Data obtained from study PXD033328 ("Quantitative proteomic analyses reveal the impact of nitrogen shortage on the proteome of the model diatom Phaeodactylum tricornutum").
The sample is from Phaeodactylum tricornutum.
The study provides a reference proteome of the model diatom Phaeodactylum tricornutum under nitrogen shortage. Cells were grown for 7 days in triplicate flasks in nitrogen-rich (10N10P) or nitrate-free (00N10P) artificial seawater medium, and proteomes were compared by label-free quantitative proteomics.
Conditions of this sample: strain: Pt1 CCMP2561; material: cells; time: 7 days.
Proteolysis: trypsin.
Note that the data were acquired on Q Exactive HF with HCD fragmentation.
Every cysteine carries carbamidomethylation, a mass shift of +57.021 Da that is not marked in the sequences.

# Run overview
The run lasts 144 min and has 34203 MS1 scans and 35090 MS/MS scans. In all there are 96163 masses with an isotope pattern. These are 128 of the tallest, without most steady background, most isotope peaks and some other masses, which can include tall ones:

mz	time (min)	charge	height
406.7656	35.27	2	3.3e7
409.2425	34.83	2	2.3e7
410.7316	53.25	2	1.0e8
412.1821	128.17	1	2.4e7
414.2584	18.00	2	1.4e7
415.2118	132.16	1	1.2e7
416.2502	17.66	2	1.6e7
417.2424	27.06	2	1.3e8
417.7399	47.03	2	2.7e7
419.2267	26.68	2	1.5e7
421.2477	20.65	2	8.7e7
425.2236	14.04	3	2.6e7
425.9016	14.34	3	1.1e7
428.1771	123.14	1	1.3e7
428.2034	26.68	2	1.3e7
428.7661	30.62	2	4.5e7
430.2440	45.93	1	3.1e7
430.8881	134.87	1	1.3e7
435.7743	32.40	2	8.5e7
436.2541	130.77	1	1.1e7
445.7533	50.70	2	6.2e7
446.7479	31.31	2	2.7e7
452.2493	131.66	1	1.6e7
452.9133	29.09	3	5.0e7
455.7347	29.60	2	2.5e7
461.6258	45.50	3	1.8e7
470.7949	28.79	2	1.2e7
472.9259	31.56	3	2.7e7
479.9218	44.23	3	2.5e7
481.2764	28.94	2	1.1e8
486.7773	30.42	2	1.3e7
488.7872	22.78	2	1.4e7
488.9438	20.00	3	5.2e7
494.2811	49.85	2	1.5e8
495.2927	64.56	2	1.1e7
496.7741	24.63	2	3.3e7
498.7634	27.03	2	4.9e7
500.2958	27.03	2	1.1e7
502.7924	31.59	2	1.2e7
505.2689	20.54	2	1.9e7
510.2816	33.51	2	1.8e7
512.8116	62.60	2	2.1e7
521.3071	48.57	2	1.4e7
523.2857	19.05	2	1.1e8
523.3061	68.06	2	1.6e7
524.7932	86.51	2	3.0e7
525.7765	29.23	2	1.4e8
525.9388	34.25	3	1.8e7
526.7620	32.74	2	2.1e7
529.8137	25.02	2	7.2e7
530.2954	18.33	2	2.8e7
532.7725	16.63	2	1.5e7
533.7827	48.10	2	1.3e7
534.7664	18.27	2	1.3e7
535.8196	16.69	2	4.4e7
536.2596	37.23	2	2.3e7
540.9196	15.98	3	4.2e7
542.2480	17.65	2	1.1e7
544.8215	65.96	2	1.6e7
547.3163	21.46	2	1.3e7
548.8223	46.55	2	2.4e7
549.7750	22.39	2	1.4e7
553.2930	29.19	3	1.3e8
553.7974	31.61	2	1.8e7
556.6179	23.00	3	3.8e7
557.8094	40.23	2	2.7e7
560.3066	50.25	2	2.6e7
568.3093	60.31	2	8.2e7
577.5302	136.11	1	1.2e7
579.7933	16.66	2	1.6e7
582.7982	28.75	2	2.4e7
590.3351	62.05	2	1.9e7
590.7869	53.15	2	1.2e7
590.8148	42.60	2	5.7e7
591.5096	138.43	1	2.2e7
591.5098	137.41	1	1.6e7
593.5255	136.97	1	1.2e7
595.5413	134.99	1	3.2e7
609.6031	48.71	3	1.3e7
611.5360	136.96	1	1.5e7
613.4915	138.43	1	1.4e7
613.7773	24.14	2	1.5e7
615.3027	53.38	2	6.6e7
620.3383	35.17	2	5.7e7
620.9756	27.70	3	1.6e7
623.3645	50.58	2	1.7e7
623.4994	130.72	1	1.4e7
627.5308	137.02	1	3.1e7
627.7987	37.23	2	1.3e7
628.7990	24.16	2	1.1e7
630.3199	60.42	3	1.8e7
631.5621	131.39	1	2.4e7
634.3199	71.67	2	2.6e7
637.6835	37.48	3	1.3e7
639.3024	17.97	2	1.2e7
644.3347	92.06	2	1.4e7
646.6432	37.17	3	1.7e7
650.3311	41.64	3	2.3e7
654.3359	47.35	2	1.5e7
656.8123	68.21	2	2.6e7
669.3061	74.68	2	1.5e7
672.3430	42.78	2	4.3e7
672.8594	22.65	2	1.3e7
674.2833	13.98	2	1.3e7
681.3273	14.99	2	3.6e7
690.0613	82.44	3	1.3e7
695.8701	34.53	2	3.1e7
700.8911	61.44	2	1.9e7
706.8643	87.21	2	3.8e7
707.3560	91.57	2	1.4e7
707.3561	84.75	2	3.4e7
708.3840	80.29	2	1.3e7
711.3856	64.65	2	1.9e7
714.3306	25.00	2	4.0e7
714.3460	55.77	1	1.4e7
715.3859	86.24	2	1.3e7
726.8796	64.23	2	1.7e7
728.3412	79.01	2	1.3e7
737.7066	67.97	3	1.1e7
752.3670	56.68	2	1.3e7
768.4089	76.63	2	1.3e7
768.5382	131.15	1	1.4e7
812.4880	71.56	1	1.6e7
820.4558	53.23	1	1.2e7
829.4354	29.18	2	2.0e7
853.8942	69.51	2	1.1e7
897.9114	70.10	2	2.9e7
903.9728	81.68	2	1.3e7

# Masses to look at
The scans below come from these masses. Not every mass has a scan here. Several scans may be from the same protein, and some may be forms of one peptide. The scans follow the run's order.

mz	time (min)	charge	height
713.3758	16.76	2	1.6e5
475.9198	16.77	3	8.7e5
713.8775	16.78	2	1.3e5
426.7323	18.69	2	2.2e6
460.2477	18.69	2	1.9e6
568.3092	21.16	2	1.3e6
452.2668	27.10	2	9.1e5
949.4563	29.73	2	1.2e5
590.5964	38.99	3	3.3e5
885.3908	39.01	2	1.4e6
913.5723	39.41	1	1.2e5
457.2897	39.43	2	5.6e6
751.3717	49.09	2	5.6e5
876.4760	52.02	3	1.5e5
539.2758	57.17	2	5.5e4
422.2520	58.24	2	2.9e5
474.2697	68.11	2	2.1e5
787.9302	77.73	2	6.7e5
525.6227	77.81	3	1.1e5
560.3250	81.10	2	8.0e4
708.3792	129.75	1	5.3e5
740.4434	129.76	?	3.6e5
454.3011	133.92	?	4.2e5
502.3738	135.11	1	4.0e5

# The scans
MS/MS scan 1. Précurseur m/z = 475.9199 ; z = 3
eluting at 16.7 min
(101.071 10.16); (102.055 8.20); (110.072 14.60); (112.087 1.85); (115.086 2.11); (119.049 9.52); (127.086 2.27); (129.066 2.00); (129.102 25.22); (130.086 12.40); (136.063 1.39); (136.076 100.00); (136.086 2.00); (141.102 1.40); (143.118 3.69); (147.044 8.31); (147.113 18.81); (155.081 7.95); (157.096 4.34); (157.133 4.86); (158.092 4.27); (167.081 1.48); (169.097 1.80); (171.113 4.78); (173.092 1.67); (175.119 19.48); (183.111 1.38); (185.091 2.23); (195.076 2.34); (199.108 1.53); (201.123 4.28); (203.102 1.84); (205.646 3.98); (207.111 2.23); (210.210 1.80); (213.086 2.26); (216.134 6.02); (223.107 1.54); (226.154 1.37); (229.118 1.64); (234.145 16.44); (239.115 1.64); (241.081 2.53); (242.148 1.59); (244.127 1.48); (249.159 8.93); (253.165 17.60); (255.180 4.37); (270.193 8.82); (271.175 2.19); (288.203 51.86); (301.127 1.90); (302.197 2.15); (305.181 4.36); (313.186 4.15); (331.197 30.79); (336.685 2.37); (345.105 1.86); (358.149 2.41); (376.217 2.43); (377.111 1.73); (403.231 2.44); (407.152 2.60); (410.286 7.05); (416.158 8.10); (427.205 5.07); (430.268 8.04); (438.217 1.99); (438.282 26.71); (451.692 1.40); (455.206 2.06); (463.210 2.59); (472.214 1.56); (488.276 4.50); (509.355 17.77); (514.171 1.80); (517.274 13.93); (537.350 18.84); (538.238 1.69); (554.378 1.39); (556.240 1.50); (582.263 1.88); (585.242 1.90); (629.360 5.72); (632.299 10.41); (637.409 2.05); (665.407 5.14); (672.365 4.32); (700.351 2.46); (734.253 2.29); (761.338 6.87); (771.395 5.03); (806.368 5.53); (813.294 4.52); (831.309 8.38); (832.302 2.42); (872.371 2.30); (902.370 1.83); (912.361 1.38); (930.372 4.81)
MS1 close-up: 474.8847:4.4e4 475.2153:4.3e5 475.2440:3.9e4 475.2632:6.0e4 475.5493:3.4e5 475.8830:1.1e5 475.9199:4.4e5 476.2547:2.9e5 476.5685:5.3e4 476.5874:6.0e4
Peak assignments: 175.119 -> y1 +R | 288.203 -> y2 +I | 403.231 -> y3 +D | 517.274 -> y5 +GG | 632.299 -> y6 +D | 761.338 -> y7 +E | 270.193 -> b2 +IR | 438.282 -> b4 +PA | 537.350 -> b5 +V | 665.407 -> b6 +Q | 158.092 -> y1-17 | 271.175 -> y2-17 | 872.371 -> y8-17 | 253.165 -> b2-17 | 127.086 -> b2-17(2+) | 410.286 -> a4 | 509.355 -> a5 | 637.409 -> a6 | 345.105 -> DGGD internal | 101.071 -> Imm-Q | 102.055 -> Imm-E | 112.087 -> Imm-R-17
Candidate: IRPAVQEDGGDIR [99%]

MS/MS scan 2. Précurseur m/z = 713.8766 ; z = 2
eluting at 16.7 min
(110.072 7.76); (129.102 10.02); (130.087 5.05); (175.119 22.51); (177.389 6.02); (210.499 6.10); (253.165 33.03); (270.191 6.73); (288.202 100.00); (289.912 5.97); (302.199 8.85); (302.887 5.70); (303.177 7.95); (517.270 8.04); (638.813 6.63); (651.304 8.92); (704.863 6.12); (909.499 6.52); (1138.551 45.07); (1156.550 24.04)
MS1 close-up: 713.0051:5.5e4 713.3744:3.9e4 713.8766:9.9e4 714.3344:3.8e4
Peak assignments: 175.119 -> y1 +R | 288.202 -> y2 +I | 517.270 -> y5 +GGD | 1156.550 -> y11 | 270.191 -> b2 +IR | 1138.551 -> b11 | 253.165 -> b2-17 | 704.863 -> parent-17(2+)
Candidate: IRPAVQEDGGDIR selected as M+1 [90%]

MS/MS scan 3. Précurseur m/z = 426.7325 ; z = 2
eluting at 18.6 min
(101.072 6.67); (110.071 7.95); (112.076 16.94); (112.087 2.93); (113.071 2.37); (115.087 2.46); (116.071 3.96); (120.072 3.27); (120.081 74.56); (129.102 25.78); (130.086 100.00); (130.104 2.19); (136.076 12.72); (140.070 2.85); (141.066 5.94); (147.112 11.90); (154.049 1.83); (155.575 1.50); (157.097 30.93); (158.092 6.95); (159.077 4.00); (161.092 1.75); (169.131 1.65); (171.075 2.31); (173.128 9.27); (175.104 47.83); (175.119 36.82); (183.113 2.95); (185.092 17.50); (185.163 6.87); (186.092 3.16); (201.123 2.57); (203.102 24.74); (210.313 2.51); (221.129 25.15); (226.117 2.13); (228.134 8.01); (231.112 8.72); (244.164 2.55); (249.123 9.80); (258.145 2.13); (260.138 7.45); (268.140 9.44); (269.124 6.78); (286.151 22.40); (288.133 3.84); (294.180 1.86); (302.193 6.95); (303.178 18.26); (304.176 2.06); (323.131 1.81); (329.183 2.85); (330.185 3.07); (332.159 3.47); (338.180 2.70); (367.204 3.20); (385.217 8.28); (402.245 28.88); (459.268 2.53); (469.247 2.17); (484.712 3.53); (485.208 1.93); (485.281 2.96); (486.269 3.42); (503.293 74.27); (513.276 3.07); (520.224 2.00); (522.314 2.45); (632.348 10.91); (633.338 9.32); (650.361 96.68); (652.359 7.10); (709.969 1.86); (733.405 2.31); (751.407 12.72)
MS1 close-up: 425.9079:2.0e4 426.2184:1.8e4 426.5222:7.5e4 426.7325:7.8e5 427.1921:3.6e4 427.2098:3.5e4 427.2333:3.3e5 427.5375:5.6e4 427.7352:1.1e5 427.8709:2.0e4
Peak assignments: 175.119 -> y1 +R | 303.178 -> y2 +Q | 402.245 -> y3 +V | 503.293 -> y4 +T | 650.361 -> y5 +F | 751.407 -> y6 +T | 203.102 -> b2 +TT | 158.092 -> y1-17 | 286.151 -> y2-17 | 385.217 -> y3-17 | 485.281 -> y4-18 | 486.269 -> y4-17 | 632.348 -> y5-18 | 633.338 -> y5-17 | 733.405 -> y6-18 | 367.204 -> y6-18(2+) | 185.092 -> b2-18 | 332.159 -> b3-18 | 173.128 -> TV-28 internal | 183.113 -> TV-18 internal | 201.123 -> TV internal | 221.129 -> TF-28 internal | 228.134 -> VQ internal | 231.112 -> TF-18 internal | 249.123 -> TF internal | 329.183 -> TVQ internal | 101.072 -> Imm-Q | 112.087 -> Imm-R-17 | 120.081 -> Imm-F
Candidate: TTFTVQR [99%]

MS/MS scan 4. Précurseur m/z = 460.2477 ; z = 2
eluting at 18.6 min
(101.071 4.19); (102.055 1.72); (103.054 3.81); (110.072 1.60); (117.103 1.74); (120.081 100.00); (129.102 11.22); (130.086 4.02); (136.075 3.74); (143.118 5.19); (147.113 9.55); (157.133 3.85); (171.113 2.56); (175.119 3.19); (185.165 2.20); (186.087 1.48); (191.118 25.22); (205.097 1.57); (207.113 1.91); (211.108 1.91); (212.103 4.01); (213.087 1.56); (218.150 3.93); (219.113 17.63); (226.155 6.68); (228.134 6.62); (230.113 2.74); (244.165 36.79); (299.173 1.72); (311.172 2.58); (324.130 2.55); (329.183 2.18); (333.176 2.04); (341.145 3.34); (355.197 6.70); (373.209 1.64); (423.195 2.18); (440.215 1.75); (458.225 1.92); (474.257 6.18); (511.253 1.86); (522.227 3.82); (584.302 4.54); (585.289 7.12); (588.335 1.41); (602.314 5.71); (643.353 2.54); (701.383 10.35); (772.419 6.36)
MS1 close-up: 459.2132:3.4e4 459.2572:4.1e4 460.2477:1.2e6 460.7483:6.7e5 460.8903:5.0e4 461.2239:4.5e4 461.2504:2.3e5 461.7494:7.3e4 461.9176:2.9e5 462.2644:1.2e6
Peak assignments: 147.113 -> y1 +K | 244.165 -> y2 +P | 373.209 -> y3 +E | 474.257 -> y4 +T | 602.314 -> y5 +Q | 701.383 -> y6 +V | 772.419 -> y7 +A | 219.113 -> b2 +FA | 129.102 -> y1-18 | 130.086 -> y1-17 | 226.155 -> y2-18 | 355.197 -> y3-18 | 584.302 -> y5-18 | 585.289 -> y5-17 | 191.118 -> a2 | 143.118 -> AV-28 internal | 171.113 -> AV internal | 212.103 -> QT-18 internal | 228.134 -> VQ internal | 230.113 -> QT internal | 299.173 -> AVQ internal | 311.172 -> VQT-18 internal | 329.183 -> VQT internal | 458.225 -> VQTE internal | 101.071 -> Imm-Q | 102.055 -> Imm-E | 120.081 -> Imm-F
Candidate: FAVQTEPK [99%]

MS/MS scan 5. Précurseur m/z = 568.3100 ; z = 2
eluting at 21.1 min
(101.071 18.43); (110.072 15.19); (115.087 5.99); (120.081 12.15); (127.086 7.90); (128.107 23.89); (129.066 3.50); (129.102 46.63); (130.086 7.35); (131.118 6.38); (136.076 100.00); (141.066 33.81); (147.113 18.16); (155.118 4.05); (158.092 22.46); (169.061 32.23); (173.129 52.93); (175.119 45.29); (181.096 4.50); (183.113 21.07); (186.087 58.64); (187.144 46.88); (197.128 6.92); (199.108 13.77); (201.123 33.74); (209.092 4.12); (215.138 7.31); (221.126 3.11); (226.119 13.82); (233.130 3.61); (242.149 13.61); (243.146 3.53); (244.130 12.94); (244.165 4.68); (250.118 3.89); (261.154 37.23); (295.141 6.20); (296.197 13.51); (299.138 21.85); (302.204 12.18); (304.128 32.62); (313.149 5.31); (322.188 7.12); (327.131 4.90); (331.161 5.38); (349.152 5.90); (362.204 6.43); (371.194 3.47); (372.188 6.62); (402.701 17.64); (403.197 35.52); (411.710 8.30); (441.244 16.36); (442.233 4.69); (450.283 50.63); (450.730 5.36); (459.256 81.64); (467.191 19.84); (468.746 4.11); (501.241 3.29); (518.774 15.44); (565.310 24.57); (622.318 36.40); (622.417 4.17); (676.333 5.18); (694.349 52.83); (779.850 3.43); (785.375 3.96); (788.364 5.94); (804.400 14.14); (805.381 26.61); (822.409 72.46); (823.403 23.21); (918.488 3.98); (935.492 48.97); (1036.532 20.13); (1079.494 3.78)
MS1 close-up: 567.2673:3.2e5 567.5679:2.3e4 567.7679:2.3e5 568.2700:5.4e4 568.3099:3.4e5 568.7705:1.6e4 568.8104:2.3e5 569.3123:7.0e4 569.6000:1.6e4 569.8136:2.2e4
Peak assignments: 175.119 -> y1 +R | 322.188 -> y2 +F | 450.283 -> y3 +K | 565.310 -> y4 +D | 694.349 -> y5 +E | 822.409 -> y6 +Q | 411.710 -> y6(2+) | 935.492 -> y7 +L | 1036.532 -> y8 +T | 518.774 -> y8(2+) | 201.123 -> b2 +VT | 158.092 -> y1-17 | 676.333 -> y5-18 | 804.400 -> y6-18 | 805.381 -> y6-17 | 402.701 -> y6-18(2+) | 403.197 -> y6-17(2+) | 183.113 -> b2-18 | 296.197 -> b3-18 | 173.129 -> a2 | 187.144 -> TL-28 internal | 197.128 -> TL-18 internal | 215.138 -> TL internal | 242.149 -> LQ internal | 244.130 -> DK internal | 371.194 -> LQE internal | 101.071 -> Imm-Q | 120.081 -> Imm-F
Candidate: VTLQEDKFR [99%]
Likely also present: ANYYYPTNK (2+, m/z 567.27): 147.113 -> y1 | 186.087 -> b2 | 261.154 -> y2 | 349.152 -> b3 | 362.204 -> y3 | 459.256 -> y4 | 622.318 -> y5

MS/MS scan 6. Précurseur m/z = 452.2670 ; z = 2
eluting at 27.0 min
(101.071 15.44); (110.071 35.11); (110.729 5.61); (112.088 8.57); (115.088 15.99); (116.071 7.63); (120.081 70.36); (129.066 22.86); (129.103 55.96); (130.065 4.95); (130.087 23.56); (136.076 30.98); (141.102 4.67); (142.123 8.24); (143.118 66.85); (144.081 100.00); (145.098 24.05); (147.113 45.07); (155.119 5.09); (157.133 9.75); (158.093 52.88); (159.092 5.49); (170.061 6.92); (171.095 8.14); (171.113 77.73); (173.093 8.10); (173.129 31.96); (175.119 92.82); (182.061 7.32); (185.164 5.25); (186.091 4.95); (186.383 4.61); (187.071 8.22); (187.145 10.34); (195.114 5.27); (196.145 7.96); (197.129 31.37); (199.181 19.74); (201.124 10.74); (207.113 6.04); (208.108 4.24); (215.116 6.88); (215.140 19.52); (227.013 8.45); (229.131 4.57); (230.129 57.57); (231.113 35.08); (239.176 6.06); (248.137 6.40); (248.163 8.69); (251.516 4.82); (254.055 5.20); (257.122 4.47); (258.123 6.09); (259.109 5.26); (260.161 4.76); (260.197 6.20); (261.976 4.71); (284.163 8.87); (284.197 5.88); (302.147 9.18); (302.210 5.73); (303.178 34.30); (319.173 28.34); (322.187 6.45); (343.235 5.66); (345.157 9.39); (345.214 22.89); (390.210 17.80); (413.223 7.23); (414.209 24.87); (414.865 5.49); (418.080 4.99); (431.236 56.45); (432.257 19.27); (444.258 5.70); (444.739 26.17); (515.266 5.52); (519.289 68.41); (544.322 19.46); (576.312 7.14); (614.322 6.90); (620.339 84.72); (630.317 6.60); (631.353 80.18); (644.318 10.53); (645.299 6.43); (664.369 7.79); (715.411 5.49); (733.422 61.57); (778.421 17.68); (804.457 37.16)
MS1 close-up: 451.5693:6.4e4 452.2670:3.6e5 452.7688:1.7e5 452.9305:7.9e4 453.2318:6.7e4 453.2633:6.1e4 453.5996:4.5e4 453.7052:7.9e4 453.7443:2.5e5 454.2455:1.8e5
Peak assignments: 175.119 -> y1 +R | 319.173 -> y3 +SG | 432.257 -> y4 +I | 519.289 -> y5 +S | 620.339 -> y6 +T | 733.422 -> y7 +L | 804.457 -> y8 +A | 171.113 -> b2 +VA | 284.197 -> b3 +L | 158.093 -> y1-17 | 215.116 -> y2-17 | 302.147 -> y3-17 | 715.411 -> y7-18 | 143.118 -> a2 | 112.088 -> Imm-R-17
Candidate: VALTSISGR [99%]

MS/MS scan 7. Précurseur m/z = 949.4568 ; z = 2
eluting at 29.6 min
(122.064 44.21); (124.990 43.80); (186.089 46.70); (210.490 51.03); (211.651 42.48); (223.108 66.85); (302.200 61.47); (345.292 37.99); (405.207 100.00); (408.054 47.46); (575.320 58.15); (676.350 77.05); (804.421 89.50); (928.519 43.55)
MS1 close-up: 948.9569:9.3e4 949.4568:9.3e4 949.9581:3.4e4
Peak assignments: 405.207 -> y5 | 575.320 -> y7 +GL | 676.350 -> y8 +T | 804.421 -> y10 +GA | 223.108 -> a2 | 186.089 -> NA internal
Candidate: SYNANQSSLQGATGLGGSGK selected as M+1 [60%]

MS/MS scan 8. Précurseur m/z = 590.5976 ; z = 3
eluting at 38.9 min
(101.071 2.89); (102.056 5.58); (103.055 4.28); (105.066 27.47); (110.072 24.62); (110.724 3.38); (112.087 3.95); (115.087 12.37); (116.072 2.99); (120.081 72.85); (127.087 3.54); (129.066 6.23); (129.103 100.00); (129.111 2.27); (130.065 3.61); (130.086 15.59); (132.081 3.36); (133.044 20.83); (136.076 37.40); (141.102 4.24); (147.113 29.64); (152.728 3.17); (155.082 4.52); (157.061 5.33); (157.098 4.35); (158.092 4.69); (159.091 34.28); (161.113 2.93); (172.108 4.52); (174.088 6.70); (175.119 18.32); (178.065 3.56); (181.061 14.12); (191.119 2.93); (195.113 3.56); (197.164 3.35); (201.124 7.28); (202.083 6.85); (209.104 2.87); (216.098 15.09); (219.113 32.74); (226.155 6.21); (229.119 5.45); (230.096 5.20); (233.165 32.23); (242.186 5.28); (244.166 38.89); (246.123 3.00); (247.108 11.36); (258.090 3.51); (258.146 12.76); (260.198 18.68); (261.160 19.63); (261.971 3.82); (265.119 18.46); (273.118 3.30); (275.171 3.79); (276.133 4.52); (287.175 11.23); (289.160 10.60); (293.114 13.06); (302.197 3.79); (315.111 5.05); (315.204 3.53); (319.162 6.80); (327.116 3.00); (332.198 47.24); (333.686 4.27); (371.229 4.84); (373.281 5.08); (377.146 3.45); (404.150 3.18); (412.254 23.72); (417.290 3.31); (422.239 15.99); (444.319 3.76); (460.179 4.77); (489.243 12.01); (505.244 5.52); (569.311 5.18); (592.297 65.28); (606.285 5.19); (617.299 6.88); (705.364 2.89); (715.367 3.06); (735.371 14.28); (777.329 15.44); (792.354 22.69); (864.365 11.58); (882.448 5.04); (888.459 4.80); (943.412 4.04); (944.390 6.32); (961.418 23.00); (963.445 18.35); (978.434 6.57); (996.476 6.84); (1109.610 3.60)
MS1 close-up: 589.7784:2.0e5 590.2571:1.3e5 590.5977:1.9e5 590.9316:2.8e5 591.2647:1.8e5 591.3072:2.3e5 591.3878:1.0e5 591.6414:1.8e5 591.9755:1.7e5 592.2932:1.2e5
Peak assignments: 175.119 -> y1 +R | 289.160 -> y2 +N | 489.243 -> y4 +AE | 617.299 -> y5 +Q | 777.329 -> y6 +C | 864.365 -> y7 +S | 961.418 -> y8 +P | 261.160 -> b2 +FL | 332.198 -> b3 +A | 158.092 -> y1-17 | 943.412 -> y8-18 | 944.390 -> y8-17 | 233.165 -> a2 | 315.111 -> GPC internal | 101.071 -> Imm-Q | 102.056 -> Imm-E | 112.087 -> Imm-R-17 | 120.081 -> Imm-F | 133.044 -> Imm-C(cam) | 136.076 -> Imm-Y
Candidate: FLAYGPCPSCQAENR [99%]

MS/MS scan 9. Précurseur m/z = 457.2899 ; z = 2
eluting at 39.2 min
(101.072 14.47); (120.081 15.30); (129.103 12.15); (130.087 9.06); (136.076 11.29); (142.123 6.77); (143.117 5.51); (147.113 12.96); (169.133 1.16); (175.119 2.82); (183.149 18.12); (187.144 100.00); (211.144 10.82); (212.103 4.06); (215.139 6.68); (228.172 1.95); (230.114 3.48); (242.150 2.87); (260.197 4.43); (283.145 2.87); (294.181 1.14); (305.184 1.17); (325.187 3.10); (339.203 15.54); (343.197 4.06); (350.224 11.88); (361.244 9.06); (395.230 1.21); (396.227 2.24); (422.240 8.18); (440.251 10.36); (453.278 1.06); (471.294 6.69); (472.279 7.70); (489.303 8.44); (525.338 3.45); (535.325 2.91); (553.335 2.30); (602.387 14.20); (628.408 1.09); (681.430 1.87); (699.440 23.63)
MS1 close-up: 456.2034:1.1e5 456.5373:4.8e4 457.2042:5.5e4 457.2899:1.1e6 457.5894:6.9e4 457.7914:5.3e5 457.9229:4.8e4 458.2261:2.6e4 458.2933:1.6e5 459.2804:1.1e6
Peak assignments: 147.113 -> y1 +K | 260.197 -> y2 +L | 361.244 -> y3 +T | 489.303 -> y4 +Q | 602.387 -> y5 +L | 699.440 -> y6 +P | 350.224 -> y6(2+) | 215.139 -> b2 +TI | 553.335 -> b5 +PLQ | 129.103 -> y1-18 | 130.087 -> y1-17 | 471.294 -> y4-18 | 472.279 -> y4-17 | 681.430 -> y6-18 | 294.181 -> b3-18 | 535.325 -> b5-18 | 187.144 -> a2 | 525.338 -> a5 | 183.149 -> IP-28 internal | 211.144 -> IP internal | 212.103 -> QT-18 internal | 230.114 -> QT internal | 242.150 -> LQ internal | 325.187 -> LQT-18 internal | 339.203 -> PLQ internal | 343.197 -> LQT internal | 440.251 -> PLQT internal | 101.072 -> Imm-Q
Candidate: TIPLQTLK [99%]

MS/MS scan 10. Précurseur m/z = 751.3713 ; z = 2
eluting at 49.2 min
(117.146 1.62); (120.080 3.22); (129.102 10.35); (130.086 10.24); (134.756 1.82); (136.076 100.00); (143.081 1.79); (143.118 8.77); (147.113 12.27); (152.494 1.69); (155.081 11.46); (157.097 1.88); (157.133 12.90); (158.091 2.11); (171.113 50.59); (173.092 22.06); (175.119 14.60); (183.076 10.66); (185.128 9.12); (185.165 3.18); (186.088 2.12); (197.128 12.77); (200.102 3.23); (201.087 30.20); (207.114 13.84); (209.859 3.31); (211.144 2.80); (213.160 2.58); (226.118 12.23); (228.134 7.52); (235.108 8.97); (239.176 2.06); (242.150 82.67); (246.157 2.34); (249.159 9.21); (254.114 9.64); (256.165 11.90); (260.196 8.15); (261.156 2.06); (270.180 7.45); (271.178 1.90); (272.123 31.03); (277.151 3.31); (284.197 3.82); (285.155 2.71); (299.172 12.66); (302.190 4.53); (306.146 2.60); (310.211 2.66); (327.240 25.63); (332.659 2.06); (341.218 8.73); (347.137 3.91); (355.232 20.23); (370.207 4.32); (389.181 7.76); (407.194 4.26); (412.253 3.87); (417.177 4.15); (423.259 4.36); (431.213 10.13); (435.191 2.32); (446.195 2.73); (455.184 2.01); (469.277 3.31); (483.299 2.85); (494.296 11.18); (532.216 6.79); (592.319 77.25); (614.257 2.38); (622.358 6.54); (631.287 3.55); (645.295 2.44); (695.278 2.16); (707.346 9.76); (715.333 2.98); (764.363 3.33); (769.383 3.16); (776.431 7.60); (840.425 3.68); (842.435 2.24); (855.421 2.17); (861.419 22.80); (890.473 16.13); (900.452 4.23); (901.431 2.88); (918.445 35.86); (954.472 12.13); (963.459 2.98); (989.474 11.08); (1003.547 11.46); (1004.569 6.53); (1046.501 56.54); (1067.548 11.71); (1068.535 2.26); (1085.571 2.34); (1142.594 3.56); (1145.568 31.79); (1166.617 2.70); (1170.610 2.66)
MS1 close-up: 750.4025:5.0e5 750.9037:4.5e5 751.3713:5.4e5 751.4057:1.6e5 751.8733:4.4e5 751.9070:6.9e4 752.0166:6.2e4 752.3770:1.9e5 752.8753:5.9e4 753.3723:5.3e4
Peak assignments: 147.113 -> y1 +K | 260.196 -> y2 +L | 423.259 -> y3 +Y | 494.296 -> y4 +A | 622.358 -> y5 +Q | 769.383 -> y6 +M(+15.99) | 840.425 -> y7 +A | 954.472 -> y8 +N | 1067.548 -> y9 +L | 201.087 -> b2 +EA | 272.123 -> b3 +A | 435.191 -> b4 +Y | 129.102 -> y1-18 | 130.086 -> y1-17 | 776.431 -> y7-64 | 890.473 -> y8-64 | 1166.617 -> y10-64 | 183.076 -> b2-18 | 254.114 -> b3-18 | 417.177 -> b4-18 | 645.295 -> b6-17 | 715.333 -> b7-18 | 173.092 -> a2 | 407.194 -> a4 | 299.172 -> LNA internal | 306.146 -> AAY internal | 347.137 -> AM(+15.99)Q internal | 136.076 -> Imm-Y
Candidate: EAAYLNAM(+15.99)QAYLK [99%]

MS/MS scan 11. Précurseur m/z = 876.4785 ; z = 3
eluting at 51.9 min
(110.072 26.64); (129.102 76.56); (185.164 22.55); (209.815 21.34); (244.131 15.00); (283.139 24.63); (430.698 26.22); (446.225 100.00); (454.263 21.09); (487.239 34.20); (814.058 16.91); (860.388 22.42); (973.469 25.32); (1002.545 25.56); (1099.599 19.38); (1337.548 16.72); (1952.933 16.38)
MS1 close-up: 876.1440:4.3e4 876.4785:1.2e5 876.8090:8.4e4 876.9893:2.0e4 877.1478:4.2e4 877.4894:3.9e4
Peak assignments: 446.225 -> y4 | 1002.545 -> y10 | 1099.599 -> y11 +P | 860.388 -> b7 | 430.698 -> b7(2+) | 973.469 -> b8 +I | 487.239 -> b8(2+) | 129.102 -> y1-18 | 244.131 -> y2-18 | 185.164 -> a2 | 454.263 -> PSGVL internal | 110.072 -> Imm-H
Candidate: IVHEDEHIIVVDKPSGVLTVPSDK selected as M+1 [60%]

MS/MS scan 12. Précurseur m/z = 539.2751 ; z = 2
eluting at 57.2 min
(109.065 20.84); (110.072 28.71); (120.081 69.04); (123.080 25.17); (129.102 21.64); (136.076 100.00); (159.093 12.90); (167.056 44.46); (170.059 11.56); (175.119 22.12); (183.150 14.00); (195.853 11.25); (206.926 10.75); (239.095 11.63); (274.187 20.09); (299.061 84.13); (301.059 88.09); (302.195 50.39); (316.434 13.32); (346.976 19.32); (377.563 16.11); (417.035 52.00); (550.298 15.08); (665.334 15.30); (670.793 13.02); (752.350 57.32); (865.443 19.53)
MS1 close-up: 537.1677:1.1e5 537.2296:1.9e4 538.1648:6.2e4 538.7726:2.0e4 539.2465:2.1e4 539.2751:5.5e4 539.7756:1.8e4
Peak assignments: 175.119 -> y1 +R | 274.187 -> y2 +V | 550.298 -> y4 +FE | 665.334 -> y5 +D | 752.350 -> y6 +S | 865.443 -> y7 +L | 120.081 -> Imm-F
Candidate: NPLSDFEVR selected as M+1 [99%]

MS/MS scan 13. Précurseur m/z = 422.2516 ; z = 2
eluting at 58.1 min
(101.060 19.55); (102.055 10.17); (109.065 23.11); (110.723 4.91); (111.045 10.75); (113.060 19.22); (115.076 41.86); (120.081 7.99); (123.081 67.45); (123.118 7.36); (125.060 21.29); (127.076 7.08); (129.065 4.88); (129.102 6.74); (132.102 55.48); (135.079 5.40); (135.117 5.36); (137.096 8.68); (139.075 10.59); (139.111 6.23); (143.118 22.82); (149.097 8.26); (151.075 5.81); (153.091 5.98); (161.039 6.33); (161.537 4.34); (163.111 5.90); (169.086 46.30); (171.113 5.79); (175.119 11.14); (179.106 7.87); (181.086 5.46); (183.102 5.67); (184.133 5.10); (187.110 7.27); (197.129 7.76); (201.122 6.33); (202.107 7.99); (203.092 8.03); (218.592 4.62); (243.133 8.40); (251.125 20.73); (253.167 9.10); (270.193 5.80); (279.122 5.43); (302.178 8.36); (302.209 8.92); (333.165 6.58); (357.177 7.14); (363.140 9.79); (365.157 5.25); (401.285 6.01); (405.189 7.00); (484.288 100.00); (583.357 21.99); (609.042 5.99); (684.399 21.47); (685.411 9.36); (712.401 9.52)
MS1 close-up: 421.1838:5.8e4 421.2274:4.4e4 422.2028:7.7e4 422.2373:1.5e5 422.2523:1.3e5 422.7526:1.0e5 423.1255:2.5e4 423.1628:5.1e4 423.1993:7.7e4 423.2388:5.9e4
Peak assignments: 132.102 -> y1 +L | 270.193 -> b2 +LR | 484.288 -> b4 +VD | 583.357 -> b5 +V | 712.401 -> b6 +E | 243.133 -> y2-18 | 253.167 -> b2-17 | 102.055 -> Imm-E
Candidate: LRVDVEL [90%]

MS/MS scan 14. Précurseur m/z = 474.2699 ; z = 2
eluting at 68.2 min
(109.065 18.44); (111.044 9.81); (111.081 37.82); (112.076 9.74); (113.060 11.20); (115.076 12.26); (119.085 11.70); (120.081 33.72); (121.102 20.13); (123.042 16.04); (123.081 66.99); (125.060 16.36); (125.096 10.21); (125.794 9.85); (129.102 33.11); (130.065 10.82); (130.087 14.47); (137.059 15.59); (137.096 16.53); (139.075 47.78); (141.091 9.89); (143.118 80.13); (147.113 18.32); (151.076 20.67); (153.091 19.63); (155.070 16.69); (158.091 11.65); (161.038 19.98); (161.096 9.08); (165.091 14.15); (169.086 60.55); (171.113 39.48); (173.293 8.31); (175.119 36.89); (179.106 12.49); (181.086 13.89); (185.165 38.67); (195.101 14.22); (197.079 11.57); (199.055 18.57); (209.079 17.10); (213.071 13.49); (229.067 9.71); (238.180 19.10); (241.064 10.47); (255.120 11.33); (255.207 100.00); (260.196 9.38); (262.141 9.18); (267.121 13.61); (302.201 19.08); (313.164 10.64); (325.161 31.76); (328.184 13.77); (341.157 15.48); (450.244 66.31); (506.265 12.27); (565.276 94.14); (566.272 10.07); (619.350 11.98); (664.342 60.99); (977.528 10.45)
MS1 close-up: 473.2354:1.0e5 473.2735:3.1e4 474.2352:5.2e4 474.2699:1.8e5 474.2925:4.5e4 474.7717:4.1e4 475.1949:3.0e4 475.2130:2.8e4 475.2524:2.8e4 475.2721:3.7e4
Peak assignments: 175.119 -> y1 +R | 450.244 -> y4 +AFG | 565.276 -> y5 +D | 664.342 -> y6 +V | 171.113 -> b2 +GL | 158.091 -> y1-17 | 143.118 -> a2 | 328.184 -> LVD internal | 120.081 -> Imm-F
Candidate: GLLVDAFGR [99%]

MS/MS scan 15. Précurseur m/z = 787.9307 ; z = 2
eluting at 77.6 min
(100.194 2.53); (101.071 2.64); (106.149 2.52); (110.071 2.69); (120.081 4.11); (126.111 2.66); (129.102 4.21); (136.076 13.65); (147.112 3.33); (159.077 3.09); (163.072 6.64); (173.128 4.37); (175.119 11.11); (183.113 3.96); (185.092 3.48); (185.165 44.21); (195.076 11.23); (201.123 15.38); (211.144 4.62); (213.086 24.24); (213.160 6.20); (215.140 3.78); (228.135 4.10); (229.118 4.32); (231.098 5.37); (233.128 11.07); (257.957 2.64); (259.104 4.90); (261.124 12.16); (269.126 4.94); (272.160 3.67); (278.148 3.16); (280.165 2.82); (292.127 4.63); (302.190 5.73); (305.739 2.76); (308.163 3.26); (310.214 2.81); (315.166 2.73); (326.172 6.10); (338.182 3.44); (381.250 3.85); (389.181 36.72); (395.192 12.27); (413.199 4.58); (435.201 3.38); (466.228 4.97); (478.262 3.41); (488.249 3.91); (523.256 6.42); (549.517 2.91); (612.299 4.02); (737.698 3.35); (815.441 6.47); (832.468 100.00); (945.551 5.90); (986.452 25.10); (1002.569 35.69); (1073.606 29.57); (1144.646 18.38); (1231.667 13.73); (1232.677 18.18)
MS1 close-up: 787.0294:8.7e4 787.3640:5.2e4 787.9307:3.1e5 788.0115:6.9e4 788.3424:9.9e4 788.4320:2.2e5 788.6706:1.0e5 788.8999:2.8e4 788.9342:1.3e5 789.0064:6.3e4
Peak assignments: 175.119 -> y1 +R | 338.182 -> y2 +Y | 523.256 -> y4 +AN | 832.468 -> y7 +PLV | 945.551 -> y8 +L | 1002.569 -> y9 +G | 1073.606 -> y10 +A | 1144.646 -> y11 +A | 1231.667 -> y12 +S | 231.098 -> b2 +ET | 435.201 -> y3-17 | 815.441 -> y7-17 | 213.086 -> b2-18 | 326.172 -> b3-18 | 413.199 -> b4-18 | 612.299 -> b7-18 | 159.077 -> SA internal | 173.128 -> LS-28 internal | 183.113 -> LS-18 internal | 185.165 -> LV-28 internal | 201.123 -> LS internal | 211.144 -> LP internal | 213.160 -> LV internal | 215.140 -> TL internal | 272.160 -> LSA internal | 310.214 -> PLV internal | 381.250 -> GLPL internal | 136.076 -> Imm-Y | 1232.677 -> y12 M+1
Candidate: ETLSAAGLPLVANYR [99%]

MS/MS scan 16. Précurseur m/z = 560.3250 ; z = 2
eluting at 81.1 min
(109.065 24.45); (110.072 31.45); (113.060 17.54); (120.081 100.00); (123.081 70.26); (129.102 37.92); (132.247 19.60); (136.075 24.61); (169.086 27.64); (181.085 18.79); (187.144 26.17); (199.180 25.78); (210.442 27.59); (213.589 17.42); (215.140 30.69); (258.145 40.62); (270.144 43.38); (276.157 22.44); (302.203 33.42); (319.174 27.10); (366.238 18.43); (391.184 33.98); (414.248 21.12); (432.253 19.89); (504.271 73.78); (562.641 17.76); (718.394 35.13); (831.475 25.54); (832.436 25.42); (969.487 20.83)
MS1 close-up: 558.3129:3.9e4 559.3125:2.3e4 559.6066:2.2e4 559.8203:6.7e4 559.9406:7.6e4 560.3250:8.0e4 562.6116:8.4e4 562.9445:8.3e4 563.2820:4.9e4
Peak assignments: 276.157 -> y2 +EK | 391.184 -> y3 +D | 504.271 -> y4 +L | 718.394 -> y6 +TI | 831.475 -> y7 +L | 129.102 -> y1-18 | 258.145 -> y2-18 | 270.144 -> b3-18
Candidate: SSILTILDEK selected as M+1 [90%]

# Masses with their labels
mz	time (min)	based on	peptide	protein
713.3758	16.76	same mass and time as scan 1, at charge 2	IRPAVQEDGGDIR	Scaffold protein Nfu/NifU N-terminal domain-containing protein (A0A8J9X7F5)
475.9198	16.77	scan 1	IRPAVQEDGGDIR	Scaffold protein Nfu/NifU N-terminal domain-containing protein (A0A8J9X7F5)
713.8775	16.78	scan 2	IRPAVQEDGGDIR selected as M+1	Scaffold protein Nfu/NifU N-terminal domain-containing protein (A0A8J9X7F5)
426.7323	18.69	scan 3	TTFTVQR	Uncharacterized protein (B7FRN6)
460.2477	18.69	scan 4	FAVQTEPK	Uncharacterized protein (B7FRN6)
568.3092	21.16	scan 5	VTLQEDKFR	Uncharacterized protein (B7FRN6)
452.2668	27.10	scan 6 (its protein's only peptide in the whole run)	VALTSISGR	Pseudouridine synthase RsuA/RluA-like domain-containing protein (B5Y592) (rests on one peptide)
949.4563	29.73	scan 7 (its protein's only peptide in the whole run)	SYNANQSSLQGATGLGGSGK selected as M+1 (uncertain)	K Homology domain-containing protein (B7FVF4), if the peptide is right (rests on one peptide)
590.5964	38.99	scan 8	FLAYGPCPSCQAENR	Uncharacterized protein (B7FRN6)
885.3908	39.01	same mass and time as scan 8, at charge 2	FLAYGPCPSCQAENR	Uncharacterized protein (B7FRN6)
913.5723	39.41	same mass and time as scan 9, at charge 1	TIPLQTLK	UBI3
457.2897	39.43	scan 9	TIPLQTLK	UBI3
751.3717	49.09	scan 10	EAAYLNAM(+15.99)QAYLK	Uncharacterized protein (B7FRN6)
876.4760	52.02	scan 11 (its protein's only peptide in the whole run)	IVHEDEHIIVVDKPSGVLTVPSDK selected as M+1 (uncertain)	Pseudouridine synthase RsuA/RluA-like domain-containing protein (B5Y592), if the peptide is right (rests on one peptide)
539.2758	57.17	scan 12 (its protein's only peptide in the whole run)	NPLSDFEVR selected as M+1	Uncharacterized protein (A0A8J9S277) (rests on one peptide)
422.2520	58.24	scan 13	LRVDVEL	Uncharacterized protein (B7FZ76)
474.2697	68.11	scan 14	GLLVDAFGR	Uncharacterized protein (B7FZ76)
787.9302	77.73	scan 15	ETLSAAGLPLVANYR	Uncharacterized protein (B7FZ76)
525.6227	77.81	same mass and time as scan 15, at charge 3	ETLSAAGLPLVANYR	Uncharacterized protein (B7FZ76)
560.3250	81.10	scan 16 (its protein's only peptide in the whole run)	SSILTILDEK selected as M+1	Uncharacterized protein (A0A8J9S277) (rests on one peptide)
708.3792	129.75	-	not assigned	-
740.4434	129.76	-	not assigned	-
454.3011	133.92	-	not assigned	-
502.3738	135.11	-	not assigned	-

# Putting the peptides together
- Scans 3, 4, 5, 8 and 10: 5 peptides of Uncharacterized protein (PHATRDRAFT_42543, B7FRN6). These scans cover residues 148-160, 184-191, 201-209, 269-283 and 308-314 of its 326 residues.
- Scans 12 and 16: 2 peptides of Uncharacterized protein (PTTT1_LOCUS10721, A0A8J9S277). These scans cover residues 32-40 and 74-83 of its 161 residues.
- Scans 13, 14 and 15: 3 peptides of Uncharacterized protein (PHATRDRAFT_45935, B7FZ76). These scans cover residues 305-313, 329-343 and 532-538 of its 538 residues.